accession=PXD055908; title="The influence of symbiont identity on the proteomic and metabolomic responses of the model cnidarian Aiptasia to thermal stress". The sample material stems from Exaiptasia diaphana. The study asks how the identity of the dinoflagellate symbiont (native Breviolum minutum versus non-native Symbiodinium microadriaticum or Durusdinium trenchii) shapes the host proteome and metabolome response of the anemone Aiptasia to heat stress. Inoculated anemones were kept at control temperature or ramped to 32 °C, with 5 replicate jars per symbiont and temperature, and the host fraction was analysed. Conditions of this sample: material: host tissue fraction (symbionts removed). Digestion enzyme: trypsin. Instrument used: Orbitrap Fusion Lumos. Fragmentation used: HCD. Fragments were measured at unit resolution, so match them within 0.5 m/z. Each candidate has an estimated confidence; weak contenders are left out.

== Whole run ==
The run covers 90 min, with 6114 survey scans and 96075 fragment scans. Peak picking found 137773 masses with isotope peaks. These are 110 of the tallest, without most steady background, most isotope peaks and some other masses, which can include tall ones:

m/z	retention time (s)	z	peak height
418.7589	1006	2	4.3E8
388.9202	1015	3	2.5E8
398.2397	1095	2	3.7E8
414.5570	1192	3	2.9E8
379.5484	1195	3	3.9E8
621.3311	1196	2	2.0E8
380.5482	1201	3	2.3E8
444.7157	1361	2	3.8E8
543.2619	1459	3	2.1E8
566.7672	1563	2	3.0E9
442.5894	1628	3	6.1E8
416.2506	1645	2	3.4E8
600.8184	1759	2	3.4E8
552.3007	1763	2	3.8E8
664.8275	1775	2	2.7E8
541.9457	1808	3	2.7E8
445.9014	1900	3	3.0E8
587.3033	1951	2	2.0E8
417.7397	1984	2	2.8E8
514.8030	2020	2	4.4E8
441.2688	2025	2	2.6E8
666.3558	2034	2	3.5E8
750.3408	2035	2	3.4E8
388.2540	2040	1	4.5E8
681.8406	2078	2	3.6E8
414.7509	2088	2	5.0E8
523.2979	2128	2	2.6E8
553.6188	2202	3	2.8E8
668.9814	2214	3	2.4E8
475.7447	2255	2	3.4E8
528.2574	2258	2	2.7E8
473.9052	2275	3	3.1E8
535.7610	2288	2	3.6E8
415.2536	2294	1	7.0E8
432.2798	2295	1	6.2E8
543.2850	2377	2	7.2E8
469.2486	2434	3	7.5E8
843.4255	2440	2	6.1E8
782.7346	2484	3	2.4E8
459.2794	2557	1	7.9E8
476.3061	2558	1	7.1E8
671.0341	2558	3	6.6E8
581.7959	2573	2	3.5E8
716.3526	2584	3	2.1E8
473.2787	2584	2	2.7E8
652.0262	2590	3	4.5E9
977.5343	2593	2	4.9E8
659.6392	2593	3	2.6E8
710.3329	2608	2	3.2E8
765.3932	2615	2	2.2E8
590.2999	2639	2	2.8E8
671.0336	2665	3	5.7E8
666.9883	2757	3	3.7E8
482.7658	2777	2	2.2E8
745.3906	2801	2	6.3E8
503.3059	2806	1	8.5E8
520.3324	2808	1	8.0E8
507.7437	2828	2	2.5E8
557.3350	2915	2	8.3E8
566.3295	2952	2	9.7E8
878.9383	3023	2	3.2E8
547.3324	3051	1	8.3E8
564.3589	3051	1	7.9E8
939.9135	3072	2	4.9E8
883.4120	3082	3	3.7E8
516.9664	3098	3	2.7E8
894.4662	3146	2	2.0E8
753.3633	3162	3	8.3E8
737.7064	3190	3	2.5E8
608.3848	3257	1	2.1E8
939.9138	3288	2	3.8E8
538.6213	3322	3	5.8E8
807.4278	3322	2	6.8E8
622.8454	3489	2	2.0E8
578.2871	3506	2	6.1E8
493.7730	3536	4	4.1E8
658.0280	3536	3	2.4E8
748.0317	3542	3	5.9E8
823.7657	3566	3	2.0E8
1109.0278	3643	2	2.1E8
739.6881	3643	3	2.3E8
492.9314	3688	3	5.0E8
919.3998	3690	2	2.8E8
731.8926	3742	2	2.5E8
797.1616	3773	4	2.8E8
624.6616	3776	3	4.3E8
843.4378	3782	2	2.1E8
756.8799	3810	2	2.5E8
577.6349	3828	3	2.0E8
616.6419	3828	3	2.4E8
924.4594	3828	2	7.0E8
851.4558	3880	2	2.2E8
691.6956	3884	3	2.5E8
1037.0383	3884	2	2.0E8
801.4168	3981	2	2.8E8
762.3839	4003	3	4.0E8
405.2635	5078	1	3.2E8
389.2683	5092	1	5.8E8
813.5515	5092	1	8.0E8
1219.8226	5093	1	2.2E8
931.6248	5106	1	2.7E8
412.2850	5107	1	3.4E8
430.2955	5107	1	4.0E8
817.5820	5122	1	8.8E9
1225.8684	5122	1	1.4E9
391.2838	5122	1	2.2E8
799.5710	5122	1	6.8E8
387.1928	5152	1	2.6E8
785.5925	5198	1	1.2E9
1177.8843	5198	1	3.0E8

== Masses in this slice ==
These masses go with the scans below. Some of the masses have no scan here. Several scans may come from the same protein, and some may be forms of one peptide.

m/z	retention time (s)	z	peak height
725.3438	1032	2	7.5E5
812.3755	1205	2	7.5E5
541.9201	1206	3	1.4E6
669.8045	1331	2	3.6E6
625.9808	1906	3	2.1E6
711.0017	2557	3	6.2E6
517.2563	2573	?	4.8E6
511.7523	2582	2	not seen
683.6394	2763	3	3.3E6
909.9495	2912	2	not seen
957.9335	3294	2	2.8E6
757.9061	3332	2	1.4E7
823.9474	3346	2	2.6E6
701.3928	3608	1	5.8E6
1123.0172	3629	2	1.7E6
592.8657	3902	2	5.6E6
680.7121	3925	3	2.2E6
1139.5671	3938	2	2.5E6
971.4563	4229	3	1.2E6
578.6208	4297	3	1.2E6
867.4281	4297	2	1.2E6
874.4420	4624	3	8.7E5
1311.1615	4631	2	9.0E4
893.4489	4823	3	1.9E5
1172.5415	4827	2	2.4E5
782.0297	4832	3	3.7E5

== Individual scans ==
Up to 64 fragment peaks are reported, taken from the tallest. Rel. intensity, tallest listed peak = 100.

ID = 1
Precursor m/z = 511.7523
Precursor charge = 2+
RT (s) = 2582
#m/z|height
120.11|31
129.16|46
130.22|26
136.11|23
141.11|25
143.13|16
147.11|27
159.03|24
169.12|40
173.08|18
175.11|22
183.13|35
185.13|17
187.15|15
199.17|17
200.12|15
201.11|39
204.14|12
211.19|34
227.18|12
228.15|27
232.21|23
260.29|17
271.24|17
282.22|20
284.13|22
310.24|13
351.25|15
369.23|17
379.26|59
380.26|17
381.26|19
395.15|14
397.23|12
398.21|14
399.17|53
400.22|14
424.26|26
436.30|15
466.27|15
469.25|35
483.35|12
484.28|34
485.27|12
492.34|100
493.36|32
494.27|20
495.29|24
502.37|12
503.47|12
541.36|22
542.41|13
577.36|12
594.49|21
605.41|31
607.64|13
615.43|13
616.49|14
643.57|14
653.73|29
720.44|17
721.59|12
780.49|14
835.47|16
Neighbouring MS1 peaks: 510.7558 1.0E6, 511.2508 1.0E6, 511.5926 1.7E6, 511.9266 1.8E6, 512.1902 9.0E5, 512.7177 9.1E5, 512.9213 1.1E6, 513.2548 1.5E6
Peak annotations: 175.11 is y1 +R, 232.21 is y2 +G, 379.26 is y3 +F, 492.34 is y4 +L, 605.41 is y5 +I, 720.44 is y6 +D, 835.47 is y7 +D, 187.15 is b2 +EG, 169.12 is b2-H2O, 284.13 is b3-H2O, 399.17 is b4-H2O, 159.03 is a2, 502.37 is precursor-H2O^2+, 120.11 is Imm-F, 380.26 is y3 M+1, 400.22 is b4-H2O M+1, 493.36 is y4 M+1
ID: EGDDILFGR picked at isotope +1, 99%
From: Calcium-binding protein (A0A913XUA3)

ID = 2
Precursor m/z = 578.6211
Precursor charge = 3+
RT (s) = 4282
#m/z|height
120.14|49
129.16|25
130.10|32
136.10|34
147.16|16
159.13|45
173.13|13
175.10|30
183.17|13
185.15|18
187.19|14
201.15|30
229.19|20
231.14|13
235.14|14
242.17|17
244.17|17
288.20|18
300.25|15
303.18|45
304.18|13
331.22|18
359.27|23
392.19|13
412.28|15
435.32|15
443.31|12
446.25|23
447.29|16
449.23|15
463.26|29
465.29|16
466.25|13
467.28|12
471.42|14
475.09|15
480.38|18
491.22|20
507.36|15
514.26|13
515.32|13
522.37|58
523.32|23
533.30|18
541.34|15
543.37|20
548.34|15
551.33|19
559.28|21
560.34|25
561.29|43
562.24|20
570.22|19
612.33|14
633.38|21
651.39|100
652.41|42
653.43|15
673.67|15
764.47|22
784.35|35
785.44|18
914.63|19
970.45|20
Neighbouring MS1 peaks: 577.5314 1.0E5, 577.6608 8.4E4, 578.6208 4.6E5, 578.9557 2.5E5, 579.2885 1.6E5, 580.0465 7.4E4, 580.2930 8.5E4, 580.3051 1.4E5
Peak annotations: 175.10 is y1 +R, 288.20 is y2 +L, 359.27 is y3 +A, 522.37 is y4 +Y, 651.39 is y5 +E, 764.47 is y6 +I, 185.15 is b2 +SP, 412.28 is b4 +VQ, 541.34 is b5 +E, 612.33 is b6 +A, 784.35 is b8 +GD, 970.45 is b9 +W, 633.38 is y5-H2O, 533.30 is y8^2+ or b10-H2O^2+, 136.10 is Imm-Y, 159.13 is Imm-W, 652.41 is y5 M+1, 785.44 is b8 M+1
ID: SPVQEAGDWIEYALR, 99%
From: UDP-glycosyltransferase (A0A913YCD1)

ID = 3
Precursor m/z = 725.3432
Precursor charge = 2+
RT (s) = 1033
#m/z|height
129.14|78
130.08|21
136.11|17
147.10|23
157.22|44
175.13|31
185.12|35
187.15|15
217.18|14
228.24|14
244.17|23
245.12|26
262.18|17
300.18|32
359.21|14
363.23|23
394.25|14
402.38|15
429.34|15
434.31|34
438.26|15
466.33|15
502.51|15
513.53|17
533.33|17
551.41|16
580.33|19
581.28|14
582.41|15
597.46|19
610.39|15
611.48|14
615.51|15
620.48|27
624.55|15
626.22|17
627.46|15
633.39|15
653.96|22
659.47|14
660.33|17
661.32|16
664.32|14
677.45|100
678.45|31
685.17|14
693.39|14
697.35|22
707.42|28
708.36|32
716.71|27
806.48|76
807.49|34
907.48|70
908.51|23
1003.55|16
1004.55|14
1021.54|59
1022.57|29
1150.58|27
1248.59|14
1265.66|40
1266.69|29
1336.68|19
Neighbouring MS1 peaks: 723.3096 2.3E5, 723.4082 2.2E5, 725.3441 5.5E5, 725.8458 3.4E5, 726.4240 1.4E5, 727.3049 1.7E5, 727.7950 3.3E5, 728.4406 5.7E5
Peak annotations: 175.13 is y1 +R, 262.18 is y2 +S, 363.23 is y3 +T, 434.31 is y4 +A, 533.33 is y5 +V, 620.48 is y6 +S, 677.45 is y7 +G, 806.48 is y8 +E, 907.48 is y9 +T, 1021.54 is y10 +N, 1150.58 is y11 +E, 1265.66 is y12 +D, 633.39 is y12^2+, 1336.68 is y13 +A, 185.12 is b2 +IA, 300.18 is b3 +D, 429.34 is b4 +E, 244.17 is y2-H2O, 245.12 is y2-NH3, 1003.55 is y10-H2O, 1248.59 is y12-NH3, 157.22 is a2, 678.45 is y7 M+1, 807.49 is y8 M+1, 908.51 is y9 M+1, 1022.57 is y10 M+1, 1266.69 is y12 M+1
ID: IADENTEGSVATSR, 99%
From: DMAP1-binding domain-containing protein (A0A913X4A3)

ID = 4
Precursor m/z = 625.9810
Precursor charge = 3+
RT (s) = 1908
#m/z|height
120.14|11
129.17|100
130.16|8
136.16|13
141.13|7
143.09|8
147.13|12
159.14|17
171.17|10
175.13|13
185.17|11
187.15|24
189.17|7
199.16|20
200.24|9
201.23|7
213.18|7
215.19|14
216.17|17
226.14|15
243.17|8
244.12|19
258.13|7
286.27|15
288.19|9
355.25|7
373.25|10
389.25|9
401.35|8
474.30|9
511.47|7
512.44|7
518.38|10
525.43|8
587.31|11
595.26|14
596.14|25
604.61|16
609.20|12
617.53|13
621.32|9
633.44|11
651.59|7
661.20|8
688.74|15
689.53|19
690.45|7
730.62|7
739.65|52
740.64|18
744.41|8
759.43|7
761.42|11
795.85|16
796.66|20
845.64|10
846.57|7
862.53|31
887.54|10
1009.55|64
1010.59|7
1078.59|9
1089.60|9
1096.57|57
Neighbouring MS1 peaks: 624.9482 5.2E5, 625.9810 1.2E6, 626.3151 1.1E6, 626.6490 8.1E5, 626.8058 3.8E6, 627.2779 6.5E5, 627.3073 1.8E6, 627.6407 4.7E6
Peak annotations: 175.13 is y1 +R, 288.19 is y2 +I, 401.35 is y3 +L, 759.43 is y6 +END, 887.54 is y7 +K, 1089.60 is y9 +SD, 596.14 is y10^2+ +T, 688.74 is y12^2+ +GE, 739.65 is y13^2+ +T, 795.85 is y14^2+ +I, 845.64 is y15^2+ +V, 187.15 is b2 +GE, 286.27 is b3 +V, 651.59 is y11-H2O^2+, 159.14 is a2, 258.13 is a3
ID: GEVITGETSDKENDLIR, 99%
From: Calcium-binding protein (A0A913XUA3)

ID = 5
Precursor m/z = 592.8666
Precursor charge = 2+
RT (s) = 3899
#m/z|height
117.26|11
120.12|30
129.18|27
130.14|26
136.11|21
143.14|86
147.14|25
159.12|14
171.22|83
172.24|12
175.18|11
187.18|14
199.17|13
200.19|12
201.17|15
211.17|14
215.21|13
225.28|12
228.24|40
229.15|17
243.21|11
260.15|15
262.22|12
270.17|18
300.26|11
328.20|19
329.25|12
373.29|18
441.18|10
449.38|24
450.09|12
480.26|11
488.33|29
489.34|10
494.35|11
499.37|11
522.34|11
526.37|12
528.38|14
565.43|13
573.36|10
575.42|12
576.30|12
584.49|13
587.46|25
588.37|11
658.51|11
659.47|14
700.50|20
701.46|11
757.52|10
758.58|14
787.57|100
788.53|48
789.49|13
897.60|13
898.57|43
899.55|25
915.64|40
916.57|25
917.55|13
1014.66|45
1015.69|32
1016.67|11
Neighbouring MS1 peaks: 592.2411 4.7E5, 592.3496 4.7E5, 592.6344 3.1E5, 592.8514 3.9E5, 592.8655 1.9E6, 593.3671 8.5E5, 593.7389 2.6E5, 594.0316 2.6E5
Peak annotations: 147.14 is y1 +K, 260.15 is y2 +L, 373.29 is y3 +L, 488.33 is y4 +D, 587.46 is y5 +V, 700.50 is y6 +L, 787.57 is y7 +S, 915.64 is y8 +Q, 1014.66 is y9 +V, 171.22 is b2 +AV, 270.17 is b3 +V, 129.18 is y1-H2O, 243.21 is y2-NH3, 898.57 is y8-NH3, 143.14 is a2, 897.60 is y8-H2O or a9, 489.34 is y4 M+1, 588.37 is y5 M+1, 701.46 is y6 M+1, 788.53 is y7 M+1, 899.55 is y8-NH3 M+1, 916.57 is y8 M+1, 1015.69 is y9 M+1
ID: AVVQSLVDLLK, 99%
From: Calcium-binding protein (A0A913XUA3)

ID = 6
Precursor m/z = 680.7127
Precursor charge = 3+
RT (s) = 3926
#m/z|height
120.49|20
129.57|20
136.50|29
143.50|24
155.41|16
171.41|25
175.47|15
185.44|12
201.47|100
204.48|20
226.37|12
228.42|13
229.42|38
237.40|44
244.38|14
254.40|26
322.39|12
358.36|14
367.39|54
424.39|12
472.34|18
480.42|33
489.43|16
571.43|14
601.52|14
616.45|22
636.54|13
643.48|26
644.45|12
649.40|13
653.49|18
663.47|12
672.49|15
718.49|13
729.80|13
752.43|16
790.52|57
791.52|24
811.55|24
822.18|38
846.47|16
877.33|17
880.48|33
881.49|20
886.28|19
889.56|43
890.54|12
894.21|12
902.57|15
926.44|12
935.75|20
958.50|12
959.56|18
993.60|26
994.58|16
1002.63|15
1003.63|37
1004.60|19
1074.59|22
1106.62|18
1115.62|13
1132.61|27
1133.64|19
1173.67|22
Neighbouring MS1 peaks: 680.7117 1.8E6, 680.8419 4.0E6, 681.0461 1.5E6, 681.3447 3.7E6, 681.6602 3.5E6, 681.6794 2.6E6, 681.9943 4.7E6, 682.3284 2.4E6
Peak annotations: 616.45 is y6, 1002.63 is y9 +KEE, 1115.62 is y10 +L, 672.49 is y12^2+ +DL, 822.18 is y15^2+ +SLV, 886.28 is y16^2+ +Q, 935.75 is y17^2+ +V, 846.47 is b16^2+, 752.43 is b14-H2O^2+
ID: AVVQSLVDLLKEEPGIDSK, 40%
From: Calcium-binding protein (A0A913XUA3), if the peptide is right

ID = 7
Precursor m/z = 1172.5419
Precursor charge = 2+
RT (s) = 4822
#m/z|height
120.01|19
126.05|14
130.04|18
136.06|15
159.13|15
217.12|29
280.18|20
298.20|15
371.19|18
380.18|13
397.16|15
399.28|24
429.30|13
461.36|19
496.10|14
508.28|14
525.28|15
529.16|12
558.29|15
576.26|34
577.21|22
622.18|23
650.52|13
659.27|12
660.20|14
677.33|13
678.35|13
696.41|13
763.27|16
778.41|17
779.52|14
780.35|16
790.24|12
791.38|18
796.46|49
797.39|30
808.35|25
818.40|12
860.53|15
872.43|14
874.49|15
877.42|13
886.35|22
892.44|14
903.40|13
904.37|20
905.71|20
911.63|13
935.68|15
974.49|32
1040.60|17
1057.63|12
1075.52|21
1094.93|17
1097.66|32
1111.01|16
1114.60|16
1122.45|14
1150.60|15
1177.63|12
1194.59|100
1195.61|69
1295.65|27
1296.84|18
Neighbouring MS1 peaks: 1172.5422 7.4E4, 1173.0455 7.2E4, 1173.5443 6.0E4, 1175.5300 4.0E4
Peak annotations: 796.46 is y7, 1040.60 is y9 +PF, 1097.66 is y10 +G, 1194.59 is y11 +P, 1295.65 is y12 +T, 380.18 is b3 +YSE, 508.28 is b4 +Q, 622.18 is b5 +N, 808.35 is b6 +W, 1150.60 is b9 +LQT, 778.41 is y7-H2O, 790.24 is b6-H2O, 791.38 is b6-NH3, 903.40 is b7-H2O, 904.37 is b7-NH3, 780.35 is a6, 1122.45 is a9, 159.13 is Imm-W, 797.39 is y7 M+1, 1195.61 is y11 M+1, 1296.84 is y12 M+1
ID: YSEQNWLQTPGPFPSLYDTT, 99%
From: Phytanoyl-CoA dioxygenase (A0A913YCP8)

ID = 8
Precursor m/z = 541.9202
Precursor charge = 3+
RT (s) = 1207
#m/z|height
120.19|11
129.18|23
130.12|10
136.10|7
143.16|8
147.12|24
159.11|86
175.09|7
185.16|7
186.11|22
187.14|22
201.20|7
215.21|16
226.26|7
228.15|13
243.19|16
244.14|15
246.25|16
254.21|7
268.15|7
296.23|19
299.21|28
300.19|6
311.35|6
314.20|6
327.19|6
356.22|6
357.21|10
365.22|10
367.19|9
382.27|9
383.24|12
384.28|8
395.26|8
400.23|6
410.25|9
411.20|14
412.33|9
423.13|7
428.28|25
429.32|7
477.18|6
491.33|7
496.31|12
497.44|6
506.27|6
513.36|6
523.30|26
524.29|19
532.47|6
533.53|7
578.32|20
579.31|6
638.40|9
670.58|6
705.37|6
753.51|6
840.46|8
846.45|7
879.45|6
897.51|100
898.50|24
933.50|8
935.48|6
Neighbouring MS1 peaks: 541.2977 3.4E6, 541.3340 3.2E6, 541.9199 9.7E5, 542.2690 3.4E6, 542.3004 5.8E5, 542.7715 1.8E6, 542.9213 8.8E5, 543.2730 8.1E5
Peak annotations: 147.12 is y1 +K, 491.33 is y4 +SC(cam)P, 246.25 is y4^2+, 578.32 is y5 +S, 533.53 is y10^2+, 846.45 is b7, 933.50 is b8 +S, 129.18 is y1-H2O, 268.15 is b2-H2O, 382.27 is b3-NH3, 579.31 is y5 M+1
ID: ERLC(cam)TADSLSSC(cam)PK, 99%
From: Metalloendopeptidase (A0A913X2Q8)

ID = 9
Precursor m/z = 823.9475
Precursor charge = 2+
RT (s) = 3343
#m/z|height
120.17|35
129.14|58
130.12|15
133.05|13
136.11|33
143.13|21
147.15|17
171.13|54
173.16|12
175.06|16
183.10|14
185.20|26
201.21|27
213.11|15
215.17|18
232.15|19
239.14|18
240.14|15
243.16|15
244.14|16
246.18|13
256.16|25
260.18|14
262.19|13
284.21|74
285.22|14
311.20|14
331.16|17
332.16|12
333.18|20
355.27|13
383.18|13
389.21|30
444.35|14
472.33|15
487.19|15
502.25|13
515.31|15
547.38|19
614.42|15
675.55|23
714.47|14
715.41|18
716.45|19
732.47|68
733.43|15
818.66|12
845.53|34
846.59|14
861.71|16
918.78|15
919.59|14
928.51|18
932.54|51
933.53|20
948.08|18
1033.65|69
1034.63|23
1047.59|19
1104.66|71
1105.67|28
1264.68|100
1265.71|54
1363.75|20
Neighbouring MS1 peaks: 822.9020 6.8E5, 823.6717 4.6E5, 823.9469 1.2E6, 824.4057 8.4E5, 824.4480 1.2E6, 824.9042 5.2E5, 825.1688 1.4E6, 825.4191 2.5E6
Peak annotations: 175.06 is y1 +R, 232.15 is y2 +G, 333.18 is y3 +T, 547.38 is y5 +TL, 675.55 is y6 +Q, 732.47 is y7 +G, 845.53 is y8 +L, 932.54 is y9 +S, 1033.65 is y10 +T, 1104.66 is y11 +A, 1264.68 is y12 +C(cam), 1363.75 is y13 +V, 171.13 is b2 +VA, 284.21 is b3 +L, 383.18 is b4 +V, 614.42 is b6 +C(cam)A, 715.41 is b7 +T, 215.17 is y2-NH3, 714.47 is y7-H2O, 143.13 is a2, 256.16 is a3, 355.27 is a4, 515.31 is a5, 733.43 is y7 M+1, 846.59 is y8 M+1, 933.53 is y9 M+1, 1034.63 is y10 M+1, 1105.67 is y11 M+1, 1265.71 is y12 M+1
ID: VALVC(cam)ATSLGQTLTGR, 99%
From: Calcium-binding protein (A0A913XUA3)

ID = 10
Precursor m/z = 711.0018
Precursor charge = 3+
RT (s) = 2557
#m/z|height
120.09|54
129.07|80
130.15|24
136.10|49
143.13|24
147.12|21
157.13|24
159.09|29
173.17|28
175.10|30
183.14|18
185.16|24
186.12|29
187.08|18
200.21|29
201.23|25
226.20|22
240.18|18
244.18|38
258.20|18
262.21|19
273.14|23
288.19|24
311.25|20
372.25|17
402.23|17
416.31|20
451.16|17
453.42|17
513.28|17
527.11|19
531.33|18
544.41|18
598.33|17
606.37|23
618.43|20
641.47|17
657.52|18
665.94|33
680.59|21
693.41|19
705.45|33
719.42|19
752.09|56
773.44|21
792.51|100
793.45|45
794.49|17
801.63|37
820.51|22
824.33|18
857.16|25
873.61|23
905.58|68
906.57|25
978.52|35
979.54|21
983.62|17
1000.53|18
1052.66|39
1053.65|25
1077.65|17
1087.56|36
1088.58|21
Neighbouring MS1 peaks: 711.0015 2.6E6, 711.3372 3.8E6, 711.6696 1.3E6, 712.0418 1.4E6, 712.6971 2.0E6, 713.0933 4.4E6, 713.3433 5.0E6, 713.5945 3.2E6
Peak annotations: 175.10 is y1 +R, 288.19 is y2 +I, 416.31 is y3 +K, 531.33 is y4 +D, 618.43 is y5 +S, 705.45 is y6 +S, 792.51 is y7 +S, 905.58 is y8 +L, 453.42 is y8^2+, 1052.66 is y9 +F, 527.11 is y9^2+, 665.94 is y11^2+ +DY, 752.09 is y13^2+ +GD, 801.63 is y14^2+ +V, 159.09 is b2 +TG, 273.14 is b3 +N, 402.23 is b4 +E, 157.13 is y1-H2O, 773.44 is a8, 513.28 is b5-NH3 or y4-H2O, 120.09 is Imm-F, 136.10 is Imm-Y, 793.45 is y7 M+1, 906.57 is y8 M+1, 1053.65 is y9 M+1
ID: TGNEQVGDDYFLSSSDKIR, 99%
From: Phytanoyl-CoA dioxygenase (A0A913YCP8)

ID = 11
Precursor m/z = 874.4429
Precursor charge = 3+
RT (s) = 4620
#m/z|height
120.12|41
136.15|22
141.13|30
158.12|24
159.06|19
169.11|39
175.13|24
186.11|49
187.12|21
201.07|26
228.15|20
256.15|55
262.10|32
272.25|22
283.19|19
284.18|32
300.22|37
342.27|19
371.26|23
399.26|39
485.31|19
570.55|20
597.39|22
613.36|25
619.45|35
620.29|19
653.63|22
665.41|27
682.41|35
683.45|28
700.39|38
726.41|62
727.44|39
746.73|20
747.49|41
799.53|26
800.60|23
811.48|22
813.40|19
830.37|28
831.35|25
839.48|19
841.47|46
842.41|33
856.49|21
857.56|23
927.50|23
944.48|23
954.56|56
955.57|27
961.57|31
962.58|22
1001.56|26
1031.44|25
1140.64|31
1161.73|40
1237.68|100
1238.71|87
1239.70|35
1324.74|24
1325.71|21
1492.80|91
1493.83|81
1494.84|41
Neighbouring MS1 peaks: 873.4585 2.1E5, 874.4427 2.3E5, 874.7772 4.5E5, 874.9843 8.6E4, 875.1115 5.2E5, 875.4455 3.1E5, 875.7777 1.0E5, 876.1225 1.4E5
Peak annotations: 175.13 is y1 +R, 485.31 is y3 +FY, 613.36 is y4 +Q, 726.41 is y5 +I, 841.47 is y6 +D, 954.56 is y7 +L, 1140.64 is y8 +W, 1237.68 is y9 +P, 619.45 is y9^2+, 1324.74 is y10 +S, 1492.80 is y12 +PA, 746.73 is y12^2+, 1161.73 is y20^2+, 186.11 is b2 +NA, 300.22 is b3 +N, 399.26 is b4 +V, 700.39 is b7 +TTV, 169.11 is b2-NH3, 283.19 is b3-NH3, 682.41 is b7-H2O, 944.48 is b9-NH3, 272.25 is a3, 371.26 is a4, 158.12 is a2 or y1-NH3, 961.57 is y16^2+ or b9, 120.12 is Imm-F, 136.15 is Imm-Y, 955.57 is y7 M+1, 1238.71 is y9 M+1, 1325.71 is y10 M+1, 1493.83 is y12 M+1
ID: NANVTTVFNPAPASPWLDIQFYR, 99%
From: Ribokinase (A0A913XRV7)

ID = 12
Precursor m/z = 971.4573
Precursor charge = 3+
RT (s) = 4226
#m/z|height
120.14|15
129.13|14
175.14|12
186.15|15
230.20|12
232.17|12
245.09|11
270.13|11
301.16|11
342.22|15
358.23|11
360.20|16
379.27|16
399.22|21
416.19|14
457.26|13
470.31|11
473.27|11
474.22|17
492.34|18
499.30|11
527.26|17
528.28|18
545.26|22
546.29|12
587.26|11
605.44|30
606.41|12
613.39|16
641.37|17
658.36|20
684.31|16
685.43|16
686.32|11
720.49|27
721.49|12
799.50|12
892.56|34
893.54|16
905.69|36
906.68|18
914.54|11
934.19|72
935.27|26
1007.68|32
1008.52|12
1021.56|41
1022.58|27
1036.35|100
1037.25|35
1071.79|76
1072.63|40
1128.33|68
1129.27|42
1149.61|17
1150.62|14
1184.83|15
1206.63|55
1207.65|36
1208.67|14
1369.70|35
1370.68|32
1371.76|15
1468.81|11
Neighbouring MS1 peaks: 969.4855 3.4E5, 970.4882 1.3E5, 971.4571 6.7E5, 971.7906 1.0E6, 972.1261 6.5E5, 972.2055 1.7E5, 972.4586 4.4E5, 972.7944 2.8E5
Peak annotations: 175.14 is y1 +R, 232.17 is y2 +G, 379.27 is y3 +F, 492.34 is y4 +L, 605.44 is y5 +I, 720.49 is y6 +D, 892.56 is y8 +GD, 1021.56 is y9 +E, 1149.61 is y10 +K, 1206.63 is y11 +G, 1369.70 is y12 +Y, 1468.81 is y13 +V, 799.50 is y14^2+ +E, 905.69 is y16^2+ +PD, 934.19 is y17^2+ +G, 1007.68 is y18^2+ +F, 1036.35 is y19^2+ +G, 1071.79 is y20^2+ +A, 1128.33 is y21^2+ +L, 1184.83 is y22^2+ +I, 186.15 is b2 +AN, 301.16 is b3 +D, 416.19 is b4 +D, 545.26 is b5 +E, 658.36 is b6 +I, 399.22 is b4-NH3, 527.26 is b5-H2O, 528.28 is b5-NH3, 641.37 is b6-NH3, 120.14 is Imm-F, 606.41 is y5 M+1, 721.49 is y6 M+1, 893.54 is y8 M+1, 1022.58 is y9 M+1, 1150.62 is y10 M+1, 1207.65 is y11 M+1, 1370.68 is y12 M+1
ID: ANDDEILAGFGPDEVYGKEGDDILFGR, 99%
From: Calcium-binding protein (A0A913XUA3)

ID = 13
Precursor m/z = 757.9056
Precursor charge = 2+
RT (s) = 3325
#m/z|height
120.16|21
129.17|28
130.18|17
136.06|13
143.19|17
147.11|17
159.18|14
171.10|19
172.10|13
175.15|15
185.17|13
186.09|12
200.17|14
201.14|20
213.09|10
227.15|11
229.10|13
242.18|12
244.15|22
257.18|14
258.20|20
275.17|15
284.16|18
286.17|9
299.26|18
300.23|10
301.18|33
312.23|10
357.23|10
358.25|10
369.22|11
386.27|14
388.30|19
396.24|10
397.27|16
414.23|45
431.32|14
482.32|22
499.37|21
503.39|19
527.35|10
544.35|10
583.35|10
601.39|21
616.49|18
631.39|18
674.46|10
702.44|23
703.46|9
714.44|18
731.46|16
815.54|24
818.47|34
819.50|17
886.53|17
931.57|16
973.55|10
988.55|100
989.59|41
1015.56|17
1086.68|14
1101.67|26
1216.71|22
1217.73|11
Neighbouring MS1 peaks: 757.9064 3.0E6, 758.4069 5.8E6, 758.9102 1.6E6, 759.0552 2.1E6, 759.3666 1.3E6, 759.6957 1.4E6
Peak annotations: 147.11 is y1 +K, 275.17 is y2 +Q, 388.30 is y3 +I, 503.39 is y4 +D, 616.49 is y5 +L, 731.46 is y6 +D, 818.47 is y7 +S, 931.57 is y8 +L, 988.55 is y9 +G, 1101.67 is y10 +I, 1216.71 is y11 +D, 171.10 is b2 +LG, 299.26 is b3 +Q, 414.23 is b4 +D, 527.35 is b5 +I, 129.17 is y1-H2O, 257.18 is y2-H2O, 258.20 is y2-NH3, 714.44 is y6-NH3, 396.24 is b4-H2O, 397.27 is b4-NH3, 143.19 is a2, 386.27 is a4, 499.37 is a5, 819.50 is y7 M+1, 989.59 is y9 M+1, 1217.73 is y11 M+1
ID: LGQDIGLSDLDIQK, 99%
From: Metalloendopeptidase (A0A913X2Q8)

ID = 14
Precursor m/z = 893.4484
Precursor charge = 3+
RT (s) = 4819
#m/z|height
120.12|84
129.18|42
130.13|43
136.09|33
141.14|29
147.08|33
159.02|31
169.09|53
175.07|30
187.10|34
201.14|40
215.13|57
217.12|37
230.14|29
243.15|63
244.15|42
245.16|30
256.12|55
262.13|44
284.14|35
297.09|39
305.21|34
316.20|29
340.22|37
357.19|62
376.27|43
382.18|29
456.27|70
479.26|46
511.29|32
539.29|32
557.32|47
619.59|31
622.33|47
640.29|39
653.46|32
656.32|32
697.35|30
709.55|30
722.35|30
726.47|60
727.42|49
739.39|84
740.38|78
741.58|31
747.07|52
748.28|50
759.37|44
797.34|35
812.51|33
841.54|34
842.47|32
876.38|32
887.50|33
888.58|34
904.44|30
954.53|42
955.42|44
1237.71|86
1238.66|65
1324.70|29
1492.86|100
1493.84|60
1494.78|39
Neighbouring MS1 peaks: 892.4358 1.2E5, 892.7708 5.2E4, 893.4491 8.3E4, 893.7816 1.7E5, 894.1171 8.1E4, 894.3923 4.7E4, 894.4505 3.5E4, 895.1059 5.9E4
Compared with scan 11, the neutral mass is about 57.02 Da heavier. Shared peaks include scan 11's y1, y5, y6, y7, y9, y10, y12 and y12^2+. Moved by the same mass: that scan's b2 to 243.15, b3 to 357.19, b4 to 456.27.
Peak annotations: 175.07 is y1 +R, 726.47 is y5, 841.54 is y6 +D, 954.53 is y7 +L, 1237.71 is y9 +PW, 1324.70 is y10 +S, 1492.86 is y12 +PA, 747.07 is y12^2+, 243.15 is b2 +(cam)-NA, 357.19 is b3 +N, 456.27 is b4 +V, 557.32 is b5 +T, 904.44 is b8 +TVF, 539.29 is b5-H2O, 739.39 is b7-H2O, 215.13 is a2, 120.12 is Imm-F, 136.09 is Imm-Y, 159.02 is Imm-W, 1238.66 is y9 M+1, 1493.84 is y12 M+1
ID: (cam)-NANVTTVFNPAPASPWLDIQFYR, 75%
From: Ribokinase (A0A913XRV7), if the peptide is right

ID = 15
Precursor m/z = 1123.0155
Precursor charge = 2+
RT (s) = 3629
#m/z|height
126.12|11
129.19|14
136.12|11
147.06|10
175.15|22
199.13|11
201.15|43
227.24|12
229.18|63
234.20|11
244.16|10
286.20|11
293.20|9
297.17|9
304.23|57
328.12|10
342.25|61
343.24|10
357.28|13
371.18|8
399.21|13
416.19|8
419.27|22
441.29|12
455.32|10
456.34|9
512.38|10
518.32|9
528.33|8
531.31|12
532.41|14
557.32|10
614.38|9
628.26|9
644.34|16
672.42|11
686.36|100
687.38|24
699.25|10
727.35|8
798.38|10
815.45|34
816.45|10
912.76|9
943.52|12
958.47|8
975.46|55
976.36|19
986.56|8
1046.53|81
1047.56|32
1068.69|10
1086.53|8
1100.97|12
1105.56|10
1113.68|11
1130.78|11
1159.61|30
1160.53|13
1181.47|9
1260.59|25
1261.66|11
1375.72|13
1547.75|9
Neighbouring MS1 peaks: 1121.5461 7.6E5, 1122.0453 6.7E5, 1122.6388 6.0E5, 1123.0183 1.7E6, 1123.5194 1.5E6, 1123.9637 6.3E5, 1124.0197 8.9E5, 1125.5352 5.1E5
Peak annotations: 175.15 is y1 +R, 304.23 is y2 +E, 419.27 is y3 +D, 518.32 is y4 +V, 686.36 is y6 +PA, 815.45 is y7 +E, 975.46 is y8 +C(cam), 1046.53 is y9 +A, 1159.61 is y10 +L, 1260.59 is y11 +T, 1375.72 is y12 +D, 1547.75 is y14 +GD, 229.18 is b2 +DI, 342.25 is b3 +L, 455.32 is b4 +L, 512.38 is b5 +G, 1086.53 is b11, 286.20 is y2-H2O, 798.38 is y7-NH3, 958.47 is y8-NH3, 201.15 is a2, 687.38 is y6 M+1, 816.45 is y7 M+1, 976.36 is y8 M+1, 1047.56 is y9 M+1, 1160.53 is y10 M+1, 1261.66 is y11 M+1
ID: DILLGGEGDDTLAC(cam)EPAVDER, 99%
From: Calcium-binding protein (A0A913XUA3)

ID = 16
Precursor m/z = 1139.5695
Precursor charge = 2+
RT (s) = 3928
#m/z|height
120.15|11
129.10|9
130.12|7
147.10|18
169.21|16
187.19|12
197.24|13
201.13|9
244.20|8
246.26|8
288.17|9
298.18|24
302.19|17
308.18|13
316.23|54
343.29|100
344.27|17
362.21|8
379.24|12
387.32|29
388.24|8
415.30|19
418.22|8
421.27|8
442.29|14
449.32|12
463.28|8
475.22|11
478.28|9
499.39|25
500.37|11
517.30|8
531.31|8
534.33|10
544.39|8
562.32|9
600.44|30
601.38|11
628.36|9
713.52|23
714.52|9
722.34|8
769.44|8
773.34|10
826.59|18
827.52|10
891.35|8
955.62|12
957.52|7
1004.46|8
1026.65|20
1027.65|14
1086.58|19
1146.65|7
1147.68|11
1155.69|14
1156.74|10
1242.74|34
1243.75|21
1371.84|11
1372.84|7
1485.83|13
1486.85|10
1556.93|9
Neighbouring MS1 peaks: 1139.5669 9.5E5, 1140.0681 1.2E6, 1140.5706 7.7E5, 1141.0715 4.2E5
Peak annotations: 147.10 is y1 +K, 246.26 is y2 +V, 343.29 is y3 +P, 442.29 is y4 +V, 499.39 is y5 +G, 600.44 is y6 +T, 713.52 is y7 +L, 826.59 is y8 +L, 955.62 is y9 +E, 1026.65 is y10 +A, 1155.69 is y11 +E, 1242.74 is y12 +S, 1371.84 is y13 +E, 1485.83 is y14 +N, 1556.93 is y15 +A, 201.13 is b2 +LS, 316.23 is b3 +D, 415.30 is b4 +V, 562.32 is b5 +F, 722.34 is b6 +C(cam), 129.10 is y1-H2O, 298.18 is b3-H2O, 544.39 is b5-H2O, 288.17 is a3, 387.32 is a4, 534.33 is a5, 120.15 is Imm-F, 500.37 is y5 M+1, 601.38 is y6 M+1, 714.52 is y7 M+1, 827.52 is y8 M+1, 1027.65 is y10 M+1, 1156.74 is y11 M+1, 1243.75 is y12 M+1, 1372.84 is y13 M+1, 1486.85 is y14 M+1
ID: LSDVFC(cam)ANESEAELLTGVPVK, 99%
From: Ribokinase (A0A913XRV7)

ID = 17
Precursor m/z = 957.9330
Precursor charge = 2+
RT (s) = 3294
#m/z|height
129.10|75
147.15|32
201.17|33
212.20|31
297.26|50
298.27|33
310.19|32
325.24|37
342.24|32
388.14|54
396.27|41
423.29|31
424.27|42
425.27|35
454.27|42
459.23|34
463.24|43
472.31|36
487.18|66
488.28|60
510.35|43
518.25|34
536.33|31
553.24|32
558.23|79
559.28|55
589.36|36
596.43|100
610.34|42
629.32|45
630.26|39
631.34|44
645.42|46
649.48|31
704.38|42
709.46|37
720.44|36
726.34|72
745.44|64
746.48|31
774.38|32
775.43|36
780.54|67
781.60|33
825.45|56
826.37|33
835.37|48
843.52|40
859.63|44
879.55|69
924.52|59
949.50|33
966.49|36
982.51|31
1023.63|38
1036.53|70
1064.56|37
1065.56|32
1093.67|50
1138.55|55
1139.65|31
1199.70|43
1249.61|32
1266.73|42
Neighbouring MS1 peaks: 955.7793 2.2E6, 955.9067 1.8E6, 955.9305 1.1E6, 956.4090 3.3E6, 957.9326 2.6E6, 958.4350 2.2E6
Peak annotations: 147.15 is y1 +K, 423.29 is y3 +FE, 510.35 is y4 +S, 726.34 is y6 +SE, 825.45 is y7 +V, 924.52 is y8 +V, 1023.63 is y9 +V, 1138.55 is y10 +D, 1266.73 is y11 +Q, 536.33 is b5, 129.10 is y1-H2O, 826.37 is y7 M+1, 1139.65 is y10 M+1
ID: TGM(ox)DDIQDVVVSESFEK, 99%
From: Calcium-binding protein (A0A913XUA3)

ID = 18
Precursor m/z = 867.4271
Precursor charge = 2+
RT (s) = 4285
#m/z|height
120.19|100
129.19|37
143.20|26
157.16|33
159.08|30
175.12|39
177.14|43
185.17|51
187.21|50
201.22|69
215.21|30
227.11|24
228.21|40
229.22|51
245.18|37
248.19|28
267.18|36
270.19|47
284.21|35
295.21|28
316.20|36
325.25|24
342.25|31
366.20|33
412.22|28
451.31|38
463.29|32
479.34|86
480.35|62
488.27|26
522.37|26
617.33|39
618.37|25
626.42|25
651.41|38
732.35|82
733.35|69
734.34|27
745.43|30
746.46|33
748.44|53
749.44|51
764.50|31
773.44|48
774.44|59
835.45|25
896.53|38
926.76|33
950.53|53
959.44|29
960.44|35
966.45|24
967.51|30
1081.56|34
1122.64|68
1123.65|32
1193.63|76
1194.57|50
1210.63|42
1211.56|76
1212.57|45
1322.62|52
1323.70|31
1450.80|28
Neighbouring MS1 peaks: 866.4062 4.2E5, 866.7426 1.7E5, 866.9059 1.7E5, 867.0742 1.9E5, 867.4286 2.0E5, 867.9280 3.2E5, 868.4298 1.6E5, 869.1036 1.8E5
The same neutral mass as scan 2, at another charge and at about the same time. Recurring here: that scan's b2, b4, y1, y4, y5 and y6.
Peak annotations: 175.12 is y1 +R, 522.37 is y4 +YAL, 651.41 is y5 +E, 764.50 is y6 +I, 950.53 is y7 +W, 1122.64 is y9 +GD, 1193.63 is y10 +A, 1322.62 is y11 +E, 1450.80 is y12 +Q, 185.17 is b2 +SP, 284.21 is b3 +V, 412.22 is b4 +Q, 270.19 is y2-H2O, 157.16 is a2 or y1-H2O, 159.08 is Imm-W, 1123.65 is y9 M+1, 1194.57 is y10 M+1, 1323.70 is y11 M+1
ID: SPVQEAGDWIEYALR, 99%
From: UDP-glycosyltransferase (A0A913YCD1)

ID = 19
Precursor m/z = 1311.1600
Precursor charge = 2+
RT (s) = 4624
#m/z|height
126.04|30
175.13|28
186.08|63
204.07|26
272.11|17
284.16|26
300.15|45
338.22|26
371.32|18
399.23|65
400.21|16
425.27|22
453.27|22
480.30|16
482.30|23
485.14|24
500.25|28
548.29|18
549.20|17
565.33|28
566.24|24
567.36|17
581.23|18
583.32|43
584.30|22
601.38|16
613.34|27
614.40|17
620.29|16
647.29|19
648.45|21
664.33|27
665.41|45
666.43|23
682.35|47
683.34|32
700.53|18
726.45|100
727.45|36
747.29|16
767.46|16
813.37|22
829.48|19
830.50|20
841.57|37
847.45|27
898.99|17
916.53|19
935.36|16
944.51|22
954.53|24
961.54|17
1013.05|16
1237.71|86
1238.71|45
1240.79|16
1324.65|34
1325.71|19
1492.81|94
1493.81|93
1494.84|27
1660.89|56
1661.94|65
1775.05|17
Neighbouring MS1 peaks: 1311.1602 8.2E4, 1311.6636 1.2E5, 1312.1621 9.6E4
Same neutral mass as scan 11, at another charge and at about the same time. Shared peaks include scan 11's y3, y4, y5, y6, y7, y9, y10 and y12.
Peak annotations: 175.13 is y1 +R, 338.22 is y2 +Y, 485.14 is y3 +F, 613.34 is y4 +Q, 726.45 is y5 +I, 841.57 is y6 +D, 954.53 is y7 +L, 1237.71 is y9 +PW, 1324.65 is y10 +S, 1492.81 is y12 +PA, 1660.89 is y14 +PA, 1775.05 is y15 +N, 186.08 is b2 +NA, 300.15 is b3 +N, 399.23 is b4 +V, 500.25 is b5 +T, 601.38 is b6 +T, 700.53 is b7 +V, 847.45 is b8 +F, 961.54 is b9 +N, 482.30 is b5-H2O, 583.32 is b6-H2O, 682.35 is b7-H2O, 829.48 is b8-H2O, 830.50 is b8-NH3, 944.51 is b9-NH3, 272.11 is a3, 371.32 is a4, 400.21 is b4 M+1, 727.45 is y5 M+1, 1238.71 is y9 M+1, 1325.71 is y10 M+1, 1493.81 is y12 M+1, 1661.94 is y14 M+1
ID: NANVTTVFNPAPASPWLDIQFYR, 99%
From: Ribokinase (A0A913XRV7)

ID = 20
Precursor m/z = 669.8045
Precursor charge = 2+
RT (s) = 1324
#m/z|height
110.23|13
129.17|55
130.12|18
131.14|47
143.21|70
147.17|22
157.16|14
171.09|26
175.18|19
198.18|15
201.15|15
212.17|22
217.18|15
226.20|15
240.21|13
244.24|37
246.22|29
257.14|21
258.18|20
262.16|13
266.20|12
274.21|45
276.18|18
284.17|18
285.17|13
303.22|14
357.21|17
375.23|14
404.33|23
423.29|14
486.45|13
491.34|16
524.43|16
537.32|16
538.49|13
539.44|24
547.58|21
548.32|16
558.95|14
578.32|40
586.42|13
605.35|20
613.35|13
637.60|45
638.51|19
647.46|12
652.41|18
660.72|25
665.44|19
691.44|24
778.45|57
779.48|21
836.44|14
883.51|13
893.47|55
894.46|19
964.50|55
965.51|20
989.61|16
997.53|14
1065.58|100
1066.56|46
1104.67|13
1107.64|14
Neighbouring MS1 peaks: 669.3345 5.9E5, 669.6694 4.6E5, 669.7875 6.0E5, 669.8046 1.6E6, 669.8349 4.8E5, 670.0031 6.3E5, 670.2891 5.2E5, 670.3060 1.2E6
Relative to scan 8, this peptide measures about 285.14 Da lighter. Recurring here: scan 8's y1, y4 and y5.
Peak annotations: 147.17 is y1 +K, 244.24 is y2 +P, 404.33 is y3 +C(cam), 491.34 is y4 +S, 578.32 is y5 +S, 691.44 is y6 +L, 778.45 is y7 +S, 893.47 is y8 +D, 964.50 is y9 +A, 1065.58 is y10 +T, 613.35 is y11^2+ +C(cam), 274.21 is b2 +LC(cam), 375.23 is b3 +T, 129.17 is y1-H2O, 226.20 is y2-H2O, 357.21 is b3-H2O, 246.22 is a2, 660.72 is precursor-H2O^2+, 779.48 is y7 M+1, 894.46 is y8 M+1, 965.51 is y9 M+1, 1066.56 is y10 M+1
ID: LC(cam)TADSLSSC(cam)PK, 99%
From: Metalloendopeptidase (A0A913X2Q8)

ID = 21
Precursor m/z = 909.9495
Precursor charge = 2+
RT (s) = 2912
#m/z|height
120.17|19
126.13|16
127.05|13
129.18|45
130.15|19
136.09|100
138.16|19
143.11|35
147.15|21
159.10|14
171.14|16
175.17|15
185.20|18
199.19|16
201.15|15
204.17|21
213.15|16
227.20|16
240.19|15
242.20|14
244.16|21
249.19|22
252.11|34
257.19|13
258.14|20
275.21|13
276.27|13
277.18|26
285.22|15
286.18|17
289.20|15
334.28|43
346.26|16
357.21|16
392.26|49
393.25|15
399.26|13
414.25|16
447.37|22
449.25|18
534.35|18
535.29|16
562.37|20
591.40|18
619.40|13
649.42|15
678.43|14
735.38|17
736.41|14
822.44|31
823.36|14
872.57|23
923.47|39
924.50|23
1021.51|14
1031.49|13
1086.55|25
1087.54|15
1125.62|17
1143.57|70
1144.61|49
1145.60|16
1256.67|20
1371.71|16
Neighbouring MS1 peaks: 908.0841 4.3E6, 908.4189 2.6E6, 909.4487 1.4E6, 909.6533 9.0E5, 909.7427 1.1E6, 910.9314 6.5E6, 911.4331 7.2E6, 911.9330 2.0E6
Peak annotations: 147.15 is y1 +K, 275.21 is y2 +Q, 346.26 is y3 +A, 534.35 is y5 +ST, 591.40 is y6 +G, 678.43 is y7 +S, 735.38 is y8 +G, 822.44 is y9 +S, 923.47 is y10 +T, 1086.55 is y11 +Y, 1143.57 is y12 +G, 1256.67 is y13 +I, 171.14 is b2 +GI, 334.28 is b3 +Y, 562.37 is b5 +LD, 129.18 is y1-H2O, 257.19 is y2-H2O, 143.11 is a2, 447.37 is y4 or b4, 1371.71 is y14 or b14, 136.09 is Imm-Y, 823.36 is y9 M+1, 924.50 is y10 M+1, 1087.54 is y11 M+1, 1144.61 is y12 M+1
ID: GIYLDIGYTSGSGSTAQK picked at isotope +1, 99%
From: Calcium-binding protein (A0A913XUA3)

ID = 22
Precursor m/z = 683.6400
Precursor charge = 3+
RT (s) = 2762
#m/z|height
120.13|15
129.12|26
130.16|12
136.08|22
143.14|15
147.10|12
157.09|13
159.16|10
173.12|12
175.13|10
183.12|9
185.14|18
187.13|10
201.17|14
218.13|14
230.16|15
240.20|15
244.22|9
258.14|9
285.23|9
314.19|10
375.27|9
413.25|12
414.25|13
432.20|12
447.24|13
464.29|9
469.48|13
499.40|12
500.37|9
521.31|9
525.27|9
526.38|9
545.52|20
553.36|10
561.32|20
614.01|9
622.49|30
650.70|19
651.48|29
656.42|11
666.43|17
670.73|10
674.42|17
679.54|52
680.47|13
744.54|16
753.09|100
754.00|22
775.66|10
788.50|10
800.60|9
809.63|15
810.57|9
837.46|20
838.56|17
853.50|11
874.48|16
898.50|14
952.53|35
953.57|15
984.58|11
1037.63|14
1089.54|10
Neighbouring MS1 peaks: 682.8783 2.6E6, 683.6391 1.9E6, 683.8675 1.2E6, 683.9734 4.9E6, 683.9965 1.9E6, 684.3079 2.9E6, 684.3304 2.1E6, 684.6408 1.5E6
Peak annotations: 175.13 is y1 +R, 447.24 is y5, 561.32 is y6 +N, 674.42 is y7 +L, 837.46 is y8 +Y, 952.53 is y9 +D, 1089.54 is y10 +H, 545.52 is y10^2+, 622.49 is y12^2+ +PG, 679.54 is y14^2+ +GG, 753.09 is y15^2+ +F, 809.63 is y16^2+ +I, 230.16 is b3 +GGD, 432.20 is b5 +DS, 656.42 is y7-H2O, 120.13 is Imm-F, 136.08 is Imm-Y, 953.57 is y9 M+1
ID: GGDDSIFGGPGHDYLNGGTGR, 99%
From: Calcium-binding protein (A0A913XUA3)

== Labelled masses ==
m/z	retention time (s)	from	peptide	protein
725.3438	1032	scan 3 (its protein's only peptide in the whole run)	IADENTEGSVATSR	DMAP1-binding domain-containing protein (A0A913X4A3) (rests on one peptide)
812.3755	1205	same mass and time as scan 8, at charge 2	ERLC(cam)TADSLSSC(cam)PK	Metalloendopeptidase (A0A913X2Q8)
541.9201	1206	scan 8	ERLC(cam)TADSLSSC(cam)PK	Metalloendopeptidase (A0A913X2Q8)
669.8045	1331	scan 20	LC(cam)TADSLSSC(cam)PK	Metalloendopeptidase (A0A913X2Q8)
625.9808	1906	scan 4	GEVITGETSDKENDLIR	Calcium-binding protein (A0A913XUA3)
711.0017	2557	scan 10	TGNEQVGDDYFLSSSDKIR	Phytanoyl-CoA dioxygenase (A0A913YCP8)
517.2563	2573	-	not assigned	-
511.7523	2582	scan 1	EGDDILFGR picked at isotope +1	Calcium-binding protein (A0A913XUA3)
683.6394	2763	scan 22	GGDDSIFGGPGHDYLNGGTGR	Calcium-binding protein (A0A913XUA3)
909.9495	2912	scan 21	GIYLDIGYTSGSGSTAQK picked at isotope +1	Calcium-binding protein (A0A913XUA3)
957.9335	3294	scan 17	TGM(ox)DDIQDVVVSESFEK	Calcium-binding protein (A0A913XUA3)
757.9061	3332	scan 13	LGQDIGLSDLDIQK	Metalloendopeptidase (A0A913X2Q8)
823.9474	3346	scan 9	VALVC(cam)ATSLGQTLTGR	Calcium-binding protein (A0A913XUA3)
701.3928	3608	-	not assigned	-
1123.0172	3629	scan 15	DILLGGEGDDTLAC(cam)EPAVDER	Calcium-binding protein (A0A913XUA3)
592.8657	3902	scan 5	AVVQSLVDLLK	Calcium-binding protein (A0A913XUA3)
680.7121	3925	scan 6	AVVQSLVDLLKEEPGIDSK (only a guess)	Calcium-binding protein (A0A913XUA3), if the peptide is right
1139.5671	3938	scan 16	LSDVFC(cam)ANESEAELLTGVPVK	Ribokinase (A0A913XRV7)
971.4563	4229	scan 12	ANDDEILAGFGPDEVYGKEGDDILFGR	Calcium-binding protein (A0A913XUA3)
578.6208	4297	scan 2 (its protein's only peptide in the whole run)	SPVQEAGDWIEYALR	UDP-glycosyltransferase (A0A913YCD1) (rests on one peptide)
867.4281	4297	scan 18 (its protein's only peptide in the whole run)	SPVQEAGDWIEYALR	UDP-glycosyltransferase (A0A913YCD1) (rests on one peptide)
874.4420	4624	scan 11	NANVTTVFNPAPASPWLDIQFYR	Ribokinase (A0A913XRV7)
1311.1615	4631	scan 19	NANVTTVFNPAPASPWLDIQFYR	Ribokinase (A0A913XRV7)
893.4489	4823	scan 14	(cam)-NANVTTVFNPAPASPWLDIQFYR (uncertain)	Ribokinase (A0A913XRV7), if the peptide is right
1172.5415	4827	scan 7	YSEQNWLQTPGPFPSLYDTT	Phytanoyl-CoA dioxygenase (A0A913YCP8)
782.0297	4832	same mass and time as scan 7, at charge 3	YSEQNWLQTPGPFPSLYDTT	Phytanoyl-CoA dioxygenase (A0A913YCP8)

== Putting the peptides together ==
- Scans 1, 4, 5, 9, 12, 15, 17, 21 and 22: 9 peptides of Calcium-binding protein (A0A913XUA3). These scans cover residues 94-104, 168-184, 262-278, 600-684 and 732-749 of its 1698 residues. Scan 6 may belong here too.
- Scans 7 and 10: 2 peptides of Phytanoyl-CoA dioxygenase (A0A913YCP8). These scans cover residues 57-75 and 268-287 of its 287 residues.
- Scans 8, 13 and 20: 3 peptides of Metalloendopeptidase (A0A913X2Q8). These scans cover residues 81-94 and 129-142 of its 160 residues.
- Scans 11, 16 and 19: 2 peptides of Ribokinase (A0A913XRV7). These scans cover residues 161-204 of its 325 residues. Scan 14 may belong here too.